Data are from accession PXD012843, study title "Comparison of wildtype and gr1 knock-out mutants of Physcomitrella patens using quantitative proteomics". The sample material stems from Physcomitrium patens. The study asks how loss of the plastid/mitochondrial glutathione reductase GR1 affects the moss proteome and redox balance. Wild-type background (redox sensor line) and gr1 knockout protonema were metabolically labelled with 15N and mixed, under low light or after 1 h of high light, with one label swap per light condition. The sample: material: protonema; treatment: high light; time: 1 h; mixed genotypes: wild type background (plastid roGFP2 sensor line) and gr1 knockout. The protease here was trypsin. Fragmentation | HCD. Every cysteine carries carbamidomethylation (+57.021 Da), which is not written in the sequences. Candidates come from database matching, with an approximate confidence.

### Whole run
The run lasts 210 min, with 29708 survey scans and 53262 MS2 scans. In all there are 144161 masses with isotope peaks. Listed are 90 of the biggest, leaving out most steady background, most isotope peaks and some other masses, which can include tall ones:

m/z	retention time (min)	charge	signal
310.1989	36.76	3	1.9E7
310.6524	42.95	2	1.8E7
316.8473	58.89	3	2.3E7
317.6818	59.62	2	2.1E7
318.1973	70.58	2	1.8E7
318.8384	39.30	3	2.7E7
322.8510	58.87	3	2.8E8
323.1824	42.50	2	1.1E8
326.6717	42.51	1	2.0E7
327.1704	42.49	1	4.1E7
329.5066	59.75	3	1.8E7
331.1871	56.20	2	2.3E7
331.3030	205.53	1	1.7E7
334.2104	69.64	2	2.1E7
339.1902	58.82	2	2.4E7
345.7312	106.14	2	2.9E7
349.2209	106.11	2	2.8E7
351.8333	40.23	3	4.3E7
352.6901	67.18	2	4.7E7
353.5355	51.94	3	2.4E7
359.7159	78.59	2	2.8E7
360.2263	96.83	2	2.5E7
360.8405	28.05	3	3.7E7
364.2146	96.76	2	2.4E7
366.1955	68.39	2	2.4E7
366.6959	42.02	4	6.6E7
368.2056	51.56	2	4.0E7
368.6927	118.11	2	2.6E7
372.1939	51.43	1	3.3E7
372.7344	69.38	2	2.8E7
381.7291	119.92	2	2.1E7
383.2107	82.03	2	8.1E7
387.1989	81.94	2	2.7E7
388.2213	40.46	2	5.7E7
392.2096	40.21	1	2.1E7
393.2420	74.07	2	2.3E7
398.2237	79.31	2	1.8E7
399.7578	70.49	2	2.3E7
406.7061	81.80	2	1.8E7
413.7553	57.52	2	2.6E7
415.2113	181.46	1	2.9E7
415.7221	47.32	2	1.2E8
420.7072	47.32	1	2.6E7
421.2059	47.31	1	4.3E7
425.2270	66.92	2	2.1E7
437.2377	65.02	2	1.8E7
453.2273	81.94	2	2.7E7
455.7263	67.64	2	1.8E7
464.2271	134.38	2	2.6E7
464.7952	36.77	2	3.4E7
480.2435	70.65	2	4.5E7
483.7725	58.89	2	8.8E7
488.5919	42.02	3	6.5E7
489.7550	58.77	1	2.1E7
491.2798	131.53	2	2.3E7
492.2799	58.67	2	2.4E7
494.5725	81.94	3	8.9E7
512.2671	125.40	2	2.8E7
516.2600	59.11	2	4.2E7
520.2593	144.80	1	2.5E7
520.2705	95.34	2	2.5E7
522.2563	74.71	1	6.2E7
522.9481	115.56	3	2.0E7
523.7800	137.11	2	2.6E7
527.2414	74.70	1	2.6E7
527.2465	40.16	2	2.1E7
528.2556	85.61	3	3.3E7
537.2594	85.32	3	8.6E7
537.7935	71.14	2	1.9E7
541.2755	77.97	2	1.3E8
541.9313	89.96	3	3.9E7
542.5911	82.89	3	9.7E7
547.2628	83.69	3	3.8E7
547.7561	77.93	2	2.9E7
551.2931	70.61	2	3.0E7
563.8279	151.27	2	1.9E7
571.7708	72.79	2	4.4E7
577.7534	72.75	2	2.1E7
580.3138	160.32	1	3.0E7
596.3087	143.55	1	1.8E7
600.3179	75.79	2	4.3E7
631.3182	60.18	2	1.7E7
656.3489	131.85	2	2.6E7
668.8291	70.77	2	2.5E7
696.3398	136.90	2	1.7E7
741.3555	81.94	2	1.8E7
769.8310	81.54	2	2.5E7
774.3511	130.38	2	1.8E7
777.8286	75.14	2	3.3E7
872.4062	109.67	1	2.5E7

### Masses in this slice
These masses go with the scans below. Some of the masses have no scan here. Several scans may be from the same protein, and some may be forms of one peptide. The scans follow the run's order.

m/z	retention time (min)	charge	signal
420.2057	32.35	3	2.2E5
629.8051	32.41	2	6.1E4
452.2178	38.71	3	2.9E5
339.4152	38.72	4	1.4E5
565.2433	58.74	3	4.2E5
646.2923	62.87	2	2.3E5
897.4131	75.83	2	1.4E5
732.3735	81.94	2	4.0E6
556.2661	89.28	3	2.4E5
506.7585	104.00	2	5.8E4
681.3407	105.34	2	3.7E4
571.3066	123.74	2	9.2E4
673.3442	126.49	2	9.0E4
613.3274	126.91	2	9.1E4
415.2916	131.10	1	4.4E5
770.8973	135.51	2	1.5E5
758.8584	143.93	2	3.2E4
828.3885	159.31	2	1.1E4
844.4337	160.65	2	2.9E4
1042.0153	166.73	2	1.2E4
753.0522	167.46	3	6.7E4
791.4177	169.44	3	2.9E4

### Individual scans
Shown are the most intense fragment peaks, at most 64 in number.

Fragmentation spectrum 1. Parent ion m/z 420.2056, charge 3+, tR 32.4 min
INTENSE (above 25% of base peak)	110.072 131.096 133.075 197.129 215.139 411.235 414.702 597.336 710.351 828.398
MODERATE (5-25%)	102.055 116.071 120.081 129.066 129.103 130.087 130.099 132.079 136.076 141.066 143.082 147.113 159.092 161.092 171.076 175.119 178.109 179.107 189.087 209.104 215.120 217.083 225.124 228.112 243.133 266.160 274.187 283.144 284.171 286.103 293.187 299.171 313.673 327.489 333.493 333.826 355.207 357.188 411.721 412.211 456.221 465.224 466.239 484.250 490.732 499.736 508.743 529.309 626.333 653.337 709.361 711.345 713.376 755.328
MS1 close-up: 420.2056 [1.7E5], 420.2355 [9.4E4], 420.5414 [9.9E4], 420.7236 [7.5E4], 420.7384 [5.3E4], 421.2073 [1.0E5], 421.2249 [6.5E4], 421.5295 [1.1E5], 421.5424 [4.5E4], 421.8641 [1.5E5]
Fragment assignments:
175.12,y1 +R
274.19,y2 +V
626.33,y5 +SQH
313.67,y5++
713.38,y6 +S
357.19,y6++
828.40,y7 +D
414.70,y7++
465.22,y8++ +T
508.74,y9++ +S
243.13,b2 +EL
456.22,y8-H2O++
499.74,y9-H2O++
225.12,b2-H2O
102.06,a1
215.14,a2
110.07,imm. H
Best candidate: ELSTDSSQHVR
ID confidence: confident
Competing matches: none close

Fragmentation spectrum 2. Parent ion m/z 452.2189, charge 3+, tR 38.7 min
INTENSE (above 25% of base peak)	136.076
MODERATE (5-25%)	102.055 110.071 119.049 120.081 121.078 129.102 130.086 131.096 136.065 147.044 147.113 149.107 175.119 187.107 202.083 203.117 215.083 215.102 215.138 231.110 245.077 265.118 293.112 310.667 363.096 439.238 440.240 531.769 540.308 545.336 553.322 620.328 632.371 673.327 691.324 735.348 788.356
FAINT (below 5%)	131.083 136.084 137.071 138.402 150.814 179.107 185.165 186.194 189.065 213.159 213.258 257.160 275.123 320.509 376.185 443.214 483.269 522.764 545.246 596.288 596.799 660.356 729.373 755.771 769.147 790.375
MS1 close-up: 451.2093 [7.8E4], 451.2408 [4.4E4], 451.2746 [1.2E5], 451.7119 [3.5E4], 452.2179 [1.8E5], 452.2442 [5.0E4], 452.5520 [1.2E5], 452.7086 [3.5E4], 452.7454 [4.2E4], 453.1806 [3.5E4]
Fragment assignments:
147.11,y1 +K
483.27,y4 +HAQ
620.33,y5 +H
310.67,y5++
735.35,y6 +D
531.77,y9++ +DVI
596.29,y10++ +E
293.11,b2 +YE
129.10,y1-H2O
130.09,y1-NH3
257.16,y2-H2O
522.76,y9-H2O++
265.12,a2
443.21,internal DVID
102.06,imm. E
110.07,imm. H
136.08,imm. Y
Best candidate: YEDVIDHHAQK
ID confidence: confident
Competing matches: none close

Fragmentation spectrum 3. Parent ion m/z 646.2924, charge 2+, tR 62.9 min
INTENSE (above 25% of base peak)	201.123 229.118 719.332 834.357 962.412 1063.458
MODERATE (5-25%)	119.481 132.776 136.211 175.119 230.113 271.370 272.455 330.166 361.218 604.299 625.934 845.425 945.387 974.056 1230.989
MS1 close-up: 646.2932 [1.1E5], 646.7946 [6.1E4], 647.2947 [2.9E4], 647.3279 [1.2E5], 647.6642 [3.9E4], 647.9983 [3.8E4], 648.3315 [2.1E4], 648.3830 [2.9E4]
Fragment assignments:
175.12,y1 +R
361.22,y3 +SV
604.30,y5 +QD
719.33,y6 +D
834.36,y7 +D
962.41,y8 +Q
1063.46,y9 +T
229.12,b2 +DL
330.17,b3 +T
945.39,y8-NH3
201.12,a2
230.11,internal TQ
Best candidate: DLTQDDQDSVR
ID confidence: confident
Competing matches: none close

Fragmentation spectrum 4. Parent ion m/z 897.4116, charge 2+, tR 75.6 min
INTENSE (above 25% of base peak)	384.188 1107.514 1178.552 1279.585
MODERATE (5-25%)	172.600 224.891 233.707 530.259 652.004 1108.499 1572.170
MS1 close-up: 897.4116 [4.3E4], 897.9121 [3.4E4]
Fragment assignments:
530.26,y5
1107.51,y10
1178.55,y11 +A
1279.59,y12 +T
384.19,internal PASQ
Best candidate: MPASQTAPTSEYGPSNR
ID confidence: fairly confident
Competing matches: none close

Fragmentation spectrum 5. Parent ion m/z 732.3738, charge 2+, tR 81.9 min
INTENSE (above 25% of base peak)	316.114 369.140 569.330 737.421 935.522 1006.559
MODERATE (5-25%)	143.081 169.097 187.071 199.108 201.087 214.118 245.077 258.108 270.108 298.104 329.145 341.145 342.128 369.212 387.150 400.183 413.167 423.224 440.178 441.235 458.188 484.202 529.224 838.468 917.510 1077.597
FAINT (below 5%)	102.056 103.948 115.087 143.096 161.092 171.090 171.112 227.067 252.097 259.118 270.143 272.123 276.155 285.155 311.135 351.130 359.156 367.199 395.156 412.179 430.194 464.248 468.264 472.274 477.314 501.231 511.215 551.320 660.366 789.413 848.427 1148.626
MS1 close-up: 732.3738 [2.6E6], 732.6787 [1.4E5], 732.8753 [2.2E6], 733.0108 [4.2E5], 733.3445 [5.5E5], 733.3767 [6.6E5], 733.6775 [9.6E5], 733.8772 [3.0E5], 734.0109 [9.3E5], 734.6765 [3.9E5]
Fragment assignments:
276.16,y2 +EK
472.27,y4 +PV
569.33,y5 +P
737.42,y7 +PA
369.21,y7++
838.47,y8 +T
935.52,y9 +P
468.26,y9++
1006.56,y10 +A
1077.60,y11 +A
1148.63,y12 +A
245.08,b2 +ED
316.11,b3 +A
387.15,b4 +A
458.19,b5 +A
529.22,b6 +A
551.32,y5-H2O
917.51,y9-H2O
227.07,b2-H2O
298.10,b3-H2O
369.14,b4-H2O
440.18,b5-H2O
511.22,b6-H2O
102.06,a1
359.16,a4
430.19,a5
501.23,a6
115.09,internal AA-CO
143.08,internal AA
169.10,internal AP
171.11,internal PT-CO
187.07,internal DA
199.11,internal PT
214.12,internal AAA
258.11,internal DAA
270.14,internal APT
285.16,internal AAAA
329.15,internal DAAA
367.20,internal APTP
423.22,internal PPVE
464.25,internal PTPAP
Best candidate: EDAAAAPTPAPPVEK
ID confidence: confident
Competing matches: none close

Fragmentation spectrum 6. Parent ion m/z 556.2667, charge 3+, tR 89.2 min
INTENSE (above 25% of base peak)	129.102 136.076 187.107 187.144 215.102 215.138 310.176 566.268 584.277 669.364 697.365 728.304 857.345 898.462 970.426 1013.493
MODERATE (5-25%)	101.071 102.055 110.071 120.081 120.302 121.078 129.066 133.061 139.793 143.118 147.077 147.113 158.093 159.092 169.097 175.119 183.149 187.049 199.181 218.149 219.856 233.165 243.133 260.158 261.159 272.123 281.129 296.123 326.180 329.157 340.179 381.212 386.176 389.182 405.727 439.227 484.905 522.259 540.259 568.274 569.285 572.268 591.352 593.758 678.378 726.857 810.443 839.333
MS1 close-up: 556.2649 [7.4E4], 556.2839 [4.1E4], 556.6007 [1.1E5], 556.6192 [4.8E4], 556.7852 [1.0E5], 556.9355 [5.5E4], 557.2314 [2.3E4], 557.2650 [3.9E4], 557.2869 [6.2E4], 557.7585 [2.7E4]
Fragment assignments:
175.12,y1 +R
439.23,y3 +TY
568.27,y4 +E
728.30,y5 +C
857.35,y6 +E
970.43,y7 +I
329.16,b3 +RGD
386.18,b4 +G
584.28,b6 +PT
697.37,b7 +L
810.44,b8 +I
405.73,b8++
158.09,y1-NH3
839.33,y6-H2O
566.27,b6-H2O
340.18,b7-H2O++
669.36,a7
187.14,internal TL-CO
215.14,internal TL
243.13,internal IE
102.06,imm. E
136.08,imm. Y
Best candidate: RGDGPTLIECETYR
ID confidence: confident
Competing matches: none close

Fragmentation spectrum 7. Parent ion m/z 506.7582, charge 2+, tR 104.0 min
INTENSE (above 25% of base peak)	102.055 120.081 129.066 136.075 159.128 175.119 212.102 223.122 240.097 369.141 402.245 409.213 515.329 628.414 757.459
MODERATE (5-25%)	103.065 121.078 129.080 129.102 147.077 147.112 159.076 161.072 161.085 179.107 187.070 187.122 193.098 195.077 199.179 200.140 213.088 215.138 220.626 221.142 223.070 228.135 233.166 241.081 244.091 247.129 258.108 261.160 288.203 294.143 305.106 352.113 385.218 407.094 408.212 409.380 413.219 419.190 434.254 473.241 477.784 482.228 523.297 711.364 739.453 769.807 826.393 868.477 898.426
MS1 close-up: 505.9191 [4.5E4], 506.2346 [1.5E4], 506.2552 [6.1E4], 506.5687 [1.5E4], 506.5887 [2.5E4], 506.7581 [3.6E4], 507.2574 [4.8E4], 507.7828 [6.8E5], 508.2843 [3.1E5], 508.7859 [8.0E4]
Fragment assignments:
175.12,y1 +R
288.20,y2 +L
402.25,y3 +N
240.10,b3 +[Gln->pyro-Glu]-QGA
369.14,b4 +E
482.23,b5 +L
385.22,y3-NH3
223.07,b3-NH3
352.11,b4-NH3
212.10,a3
258.11,internal GAE
102.06,imm. E
Best candidate: [Gln->pyro-Glu]-QGAELENLR
ID confidence: leaning
Competing matches: none close

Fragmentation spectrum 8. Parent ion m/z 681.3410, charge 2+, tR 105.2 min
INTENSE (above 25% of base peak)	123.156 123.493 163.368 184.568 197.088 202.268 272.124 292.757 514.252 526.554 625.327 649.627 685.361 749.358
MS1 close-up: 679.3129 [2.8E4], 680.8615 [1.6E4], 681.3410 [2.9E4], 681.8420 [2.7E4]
Fragment assignments:
749.36,y7
272.12,b3 +VGD
514.25,b5 +EL
685.36,y7-CH4SO
Best candidate: VGDELVVDGGM[Oxidation]VR
ID confidence: fairly confident
Competing matches: none close

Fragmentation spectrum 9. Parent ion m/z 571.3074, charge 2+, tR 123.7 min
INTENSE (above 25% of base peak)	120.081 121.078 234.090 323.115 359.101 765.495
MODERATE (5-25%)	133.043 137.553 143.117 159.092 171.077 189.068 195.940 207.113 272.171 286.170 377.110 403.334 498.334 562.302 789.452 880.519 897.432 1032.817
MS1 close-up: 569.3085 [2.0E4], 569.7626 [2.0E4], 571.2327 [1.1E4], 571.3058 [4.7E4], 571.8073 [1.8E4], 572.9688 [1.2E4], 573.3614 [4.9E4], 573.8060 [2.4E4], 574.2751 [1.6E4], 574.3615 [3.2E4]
Fragment assignments:
272.17,y2 +PR
498.33,y4 +LL
765.50,y7 +PGL
880.52,y8 +D
377.11,b3 +CTD
359.10,b3-H2O
133.04,a1
234.09,a2
562.30,precursor-H2O++
Best candidate: CTDPGLLLPR
ID confidence: fairly confident
Competing matches: none close

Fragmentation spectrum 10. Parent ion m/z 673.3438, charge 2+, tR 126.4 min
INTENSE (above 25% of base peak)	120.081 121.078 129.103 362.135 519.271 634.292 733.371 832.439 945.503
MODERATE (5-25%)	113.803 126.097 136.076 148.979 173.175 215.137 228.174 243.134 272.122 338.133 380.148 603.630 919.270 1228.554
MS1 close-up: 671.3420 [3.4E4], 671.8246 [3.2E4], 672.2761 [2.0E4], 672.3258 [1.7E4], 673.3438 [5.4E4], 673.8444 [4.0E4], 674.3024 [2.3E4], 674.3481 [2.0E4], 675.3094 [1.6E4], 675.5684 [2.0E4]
Fragment assignments:
519.27,y5
634.29,y6 +D
733.37,y7 +V
832.44,y8 +V
945.50,y9 +L
272.12,b3 +VGD
129.10,a2
215.14,internal EL-CO
243.13,internal EL
Best candidate: VGDELVVDGGMVR
ID confidence: confident
Competing matches: none close

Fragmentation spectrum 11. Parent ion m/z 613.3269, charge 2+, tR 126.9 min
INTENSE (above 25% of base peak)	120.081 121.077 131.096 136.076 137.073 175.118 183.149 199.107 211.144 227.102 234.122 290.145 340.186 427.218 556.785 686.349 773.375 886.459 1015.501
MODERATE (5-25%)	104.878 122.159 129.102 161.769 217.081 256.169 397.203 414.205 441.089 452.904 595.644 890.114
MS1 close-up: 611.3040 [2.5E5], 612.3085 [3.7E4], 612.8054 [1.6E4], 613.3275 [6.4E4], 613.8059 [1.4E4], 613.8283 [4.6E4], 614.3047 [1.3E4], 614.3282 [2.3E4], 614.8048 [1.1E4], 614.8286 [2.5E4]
Fragment assignments:
175.12,y1 +R
290.15,y2 +D
686.35,y6
773.38,y7 +S
886.46,y8 +L
1015.50,y9 +E
556.79,y10++ +P
211.14,b2 +LP
340.19,b3 +E
183.15,a2
199.11,internal PE-CO
227.10,internal PE
427.22,internal PELS
Best candidate: LPELSPALDDR
ID confidence: confident
Competing matches: none close

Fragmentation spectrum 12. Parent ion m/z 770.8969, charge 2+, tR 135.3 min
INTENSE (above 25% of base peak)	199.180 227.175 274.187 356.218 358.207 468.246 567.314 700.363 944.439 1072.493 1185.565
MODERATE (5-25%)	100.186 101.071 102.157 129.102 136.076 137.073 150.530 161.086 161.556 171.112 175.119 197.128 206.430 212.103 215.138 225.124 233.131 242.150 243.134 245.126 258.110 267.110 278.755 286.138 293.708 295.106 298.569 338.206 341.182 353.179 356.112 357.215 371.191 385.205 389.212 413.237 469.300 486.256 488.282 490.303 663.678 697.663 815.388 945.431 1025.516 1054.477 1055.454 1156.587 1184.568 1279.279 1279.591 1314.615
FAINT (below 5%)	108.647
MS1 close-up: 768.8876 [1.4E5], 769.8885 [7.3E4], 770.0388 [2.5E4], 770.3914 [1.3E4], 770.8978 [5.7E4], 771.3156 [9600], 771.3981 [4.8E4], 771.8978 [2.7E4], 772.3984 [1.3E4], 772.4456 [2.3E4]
Fragment assignments:
175.12,y1 +R
274.19,y2 +V
389.21,y3 +D
488.28,y4 +V
700.36,y6 +PD
815.39,y7 +D
944.44,y8 +E
1072.49,y9 +Q
1185.57,y10 +L
1314.62,y11 +E
227.18,b2 +LL
356.22,b3 +E
469.30,b4 +L
1054.48,y9-H2O
1055.45,y9-NH3
338.21,b3-H2O
199.18,a2
215.14,internal LE-CO
225.12,internal LE-H2O
242.15,internal LQ
243.13,internal LE
258.11,internal QE
353.18,internal ELQ-H2O
371.19,internal ELQ
101.07,imm. Q
Best candidate: LLELQEDPDVDVR
ID confidence: confident
Competing matches: none close

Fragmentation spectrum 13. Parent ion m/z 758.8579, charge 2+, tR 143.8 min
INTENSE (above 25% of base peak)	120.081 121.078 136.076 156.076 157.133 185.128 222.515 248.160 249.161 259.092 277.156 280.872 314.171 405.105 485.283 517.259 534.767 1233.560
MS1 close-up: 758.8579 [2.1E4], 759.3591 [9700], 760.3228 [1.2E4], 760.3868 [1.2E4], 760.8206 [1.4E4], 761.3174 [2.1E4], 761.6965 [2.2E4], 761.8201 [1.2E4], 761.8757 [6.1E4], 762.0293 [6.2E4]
Fragment assignments:
156.08,y1 +H
185.13,b2 +LA
314.17,b3 +E
1233.56,b11
157.13,a2
120.08,imm. F
Best candidate: LAEEFGSEWALQH
ID confidence: tentative
Competing matches: none close

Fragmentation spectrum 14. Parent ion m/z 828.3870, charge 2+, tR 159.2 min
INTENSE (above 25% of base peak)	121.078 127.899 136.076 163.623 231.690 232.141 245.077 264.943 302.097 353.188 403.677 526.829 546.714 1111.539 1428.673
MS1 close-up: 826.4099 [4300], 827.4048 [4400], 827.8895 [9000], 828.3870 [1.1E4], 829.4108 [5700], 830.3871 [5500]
Fragment assignments:
232.14,y2 +GR
1111.54,y9
245.08,b2 +DE
302.10,b3 +G
136.08,imm. Y
Best candidate: DEGLELYEDM[Oxidation]VLGR isolated at M+1
ID confidence: leaning
Competing matches: none close

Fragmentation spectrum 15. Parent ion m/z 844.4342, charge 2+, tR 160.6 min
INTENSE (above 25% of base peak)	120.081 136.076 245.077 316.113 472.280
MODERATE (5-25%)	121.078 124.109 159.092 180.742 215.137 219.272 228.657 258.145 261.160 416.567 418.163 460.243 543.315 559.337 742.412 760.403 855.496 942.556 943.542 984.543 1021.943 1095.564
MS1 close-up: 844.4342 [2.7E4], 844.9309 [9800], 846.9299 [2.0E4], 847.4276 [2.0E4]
Fragment assignments:
472.28,y4
543.32,y5 +A
742.41,y7 +AQ
855.50,y8 +L
984.54,y9 +E
245.08,b2 +DE
316.11,b3 +A
258.15,y2-H2O
1095.56,y10-NH3
261.16,internal LF
120.08,imm. F
Best candidate: DEALFQELAQAPVEK
ID confidence: confident
Competing matches: none close

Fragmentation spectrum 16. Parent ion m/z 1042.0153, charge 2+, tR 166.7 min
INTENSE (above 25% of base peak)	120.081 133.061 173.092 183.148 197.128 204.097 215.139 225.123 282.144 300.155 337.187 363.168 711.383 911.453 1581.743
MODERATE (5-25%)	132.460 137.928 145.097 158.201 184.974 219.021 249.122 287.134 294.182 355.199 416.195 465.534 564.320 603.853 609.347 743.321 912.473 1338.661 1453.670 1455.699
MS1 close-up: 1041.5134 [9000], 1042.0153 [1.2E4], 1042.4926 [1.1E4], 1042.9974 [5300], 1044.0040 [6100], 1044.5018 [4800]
Fragment assignments:
294.18,y2 +FK
564.32,y5 +GNV
711.38,y6 +F
911.45,y8 +AE
1338.66,y13
1453.67,y14 +D
1581.74,y16 +GA
215.14,b2 +LT
197.13,b2-H2O
355.20,b4-H2O
287.13,internal ASGA
120.08,imm. F
Best candidate: LTASGAGADGDAALAEFGNVFK isolated at M+1
ID confidence: fairly confident
Competing matches: none close

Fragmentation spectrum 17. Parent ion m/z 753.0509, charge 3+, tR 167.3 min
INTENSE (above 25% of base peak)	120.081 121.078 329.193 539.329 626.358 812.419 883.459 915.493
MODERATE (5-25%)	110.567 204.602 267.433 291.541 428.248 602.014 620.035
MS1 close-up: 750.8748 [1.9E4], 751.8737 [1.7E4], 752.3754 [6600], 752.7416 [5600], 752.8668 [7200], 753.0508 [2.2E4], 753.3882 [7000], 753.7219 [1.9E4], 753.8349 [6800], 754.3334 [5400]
Fragment assignments:
329.19,y3 +PGR
539.33,y5 +PL
626.36,y6 +S
812.42,y8 +DA
883.46,y9 +A
120.08,imm. F
Best candidate: KIDEVVEDAVEFADASPLPGR
ID confidence: fairly confident
Competing matches: none close

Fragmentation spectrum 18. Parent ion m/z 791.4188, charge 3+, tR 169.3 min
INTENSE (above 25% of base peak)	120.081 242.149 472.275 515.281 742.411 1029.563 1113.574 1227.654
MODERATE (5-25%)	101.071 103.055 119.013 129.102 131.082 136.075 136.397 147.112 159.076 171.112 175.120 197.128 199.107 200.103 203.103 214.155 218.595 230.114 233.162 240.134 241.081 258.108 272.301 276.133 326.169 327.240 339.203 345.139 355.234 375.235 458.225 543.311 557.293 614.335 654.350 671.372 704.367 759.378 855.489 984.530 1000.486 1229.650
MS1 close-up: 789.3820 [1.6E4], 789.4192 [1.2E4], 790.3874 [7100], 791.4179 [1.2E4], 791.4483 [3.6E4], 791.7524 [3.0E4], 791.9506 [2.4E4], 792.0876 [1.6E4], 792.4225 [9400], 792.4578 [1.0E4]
Relative to scan 15, this peptide measures about 684.38 Da heavier. The peaks in common include scan 15's y4, y5, y7, y8 and y9. Shifted by that mass: scan 15's b3 to 1000.49 (b10 here).
Fragment assignments:
147.11,y1 +K
472.28,y4 +PVE
543.31,y5 +A
671.37,y6 +Q
742.41,y7 +A
855.49,y8 +L
984.53,y9 +E
159.08,b2 +SA
230.11,b3 +A
345.14,b4 +D
458.23,b5 +L
557.29,b6 +V
1000.49,b10
1113.57,b11 +L
759.38,b14++ +FQE
129.10,y1-H2O
654.35,y6-NH3
131.08,a2
197.13,internal PV
200.10,internal AQ
258.11,internal QE
276.13,internal FQ
326.17,internal PVE
101.07,imm. Q
120.08,imm. F
Best candidate: SAADLVKDEALFQELAQAPVEK
ID confidence: confident
Competing matches: none close
Likely also present: GAILPTPTDLIDTVR [z=2] - y1 175.12, b3 242.15, b4 355.23, y3 375.24, y11 1227.65

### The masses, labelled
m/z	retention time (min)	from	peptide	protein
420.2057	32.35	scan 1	ELSTDSSQHVR	Phosphatase PP2A regulatory subunit A/Splicing factor 3B subunit 1-like HEAT repeat domain-containing protein (A9STM1)
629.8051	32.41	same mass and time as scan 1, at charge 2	ELSTDSSQHVR	Phosphatase PP2A regulatory subunit A/Splicing factor 3B subunit 1-like HEAT repeat domain-containing protein (A9STM1)
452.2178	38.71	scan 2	YEDVIDHHAQK	Reticulon-like protein (A9U1K8)
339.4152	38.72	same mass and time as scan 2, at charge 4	YEDVIDHHAQK	Reticulon-like protein (A9U1K8)
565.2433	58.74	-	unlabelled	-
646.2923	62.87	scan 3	DLTQDDQDSVR	Phosphatase PP2A regulatory subunit A/Splicing factor 3B subunit 1-like HEAT repeat domain-containing protein (A9STM1)
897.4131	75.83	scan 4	MPASQTAPTSEYGPSNR	a variant or close relative of Reticulon-like protein (A9U1K8)
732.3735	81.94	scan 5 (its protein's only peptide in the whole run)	EDAAAAPTPAPPVEK	Uncharacterized protein (A0A2K1IKE2) (rests on one peptide)
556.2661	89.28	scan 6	RGDGPTLIECETYR	Pyruvate dehydrogenase E1 component subunit alpha (A0A2K1K265)
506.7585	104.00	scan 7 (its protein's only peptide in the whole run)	[Gln->pyro-Glu]-QGAELENLR (uncertain)	CARD domain-containing protein (A0A2K1L4A2), if the peptide is right (rests on one peptide)
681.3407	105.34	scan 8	VGDELVVDGGM[Oxidation]VR	Pyruvate kinase (A0A2K1KVX8)
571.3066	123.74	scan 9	CTDPGLLLPR	Pyruvate kinase (A0A2K1KVX8)
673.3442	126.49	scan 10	VGDELVVDGGMVR	Pyruvate kinase (A0A2K1KVX8)
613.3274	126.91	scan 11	LPELSPALDDR	Pyruvate kinase (A0A2K1KVX8)
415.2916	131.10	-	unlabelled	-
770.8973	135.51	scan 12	LLELQEDPDVDVR	Phosphatase PP2A regulatory subunit A/Splicing factor 3B subunit 1-like HEAT repeat domain-containing protein (A9STM1)
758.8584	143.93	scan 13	LAEEFGSEWALQH (uncertain)	Phosphatase PP2A regulatory subunit A/Splicing factor 3B subunit 1-like HEAT repeat domain-containing protein (A9STM1), if the peptide is right
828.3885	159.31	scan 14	DEGLELYEDM[Oxidation]VLGR isolated at M+1 (uncertain)	Pyruvate dehydrogenase E1 component subunit alpha (A0A2K1K265), if the peptide is right
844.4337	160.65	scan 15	DEALFQELAQAPVEK	Chalcone-flavonone isomerase family protein (A0A7I4EZ31)
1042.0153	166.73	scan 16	LTASGAGADGDAALAEFGNVFK isolated at M+1	Chalcone-flavonone isomerase family protein (A0A7I4EZ31)
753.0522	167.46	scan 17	KIDEVVEDAVEFADASPLPGR	Pyruvate dehydrogenase E1 component subunit alpha (A0A2K1K265)
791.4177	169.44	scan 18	SAADLVKDEALFQELAQAPVEK	Chalcone-flavonone isomerase family protein (A0A7I4EZ31)

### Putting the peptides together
- Scans 1, 3 and 12: 3 peptides of Phosphatase PP2A regulatory subunit A/Splicing factor 3B subunit 1-like HEAT repeat domain-containing protein (LOC112283747, A9STM1). These scans cover residues 212-222, 329-339 and 561-573 of its 589 residues. Scan 13 may belong here too.
- Scans 2 and 4: 2 peptides of Reticulon-like protein (LOC112290153, A9U1K8) or of its close relatives.
- Scans 6 and 17: 2 peptides of Pyruvate dehydrogenase E1 component subunit alpha (PHYPA_012333, A0A2K1K265). These scans cover residues 377-390 and 441-461 of its 497 residues. Scan 14 may belong here too.
- Scans 8, 9, 10 and 11: 3 peptides of Pyruvate kinase (LOC112280256, A0A2K1KVX8). These scans cover residues 251-263, 278-287 and 490-500 of its 617 residues.
- Scans 15, 16 and 18: 3 peptides of Chalcone-flavonone isomerase family protein (LOC112287290, A0A7I4EZ31). These scans cover residues 192-213 and 240-261 of its 334 residues.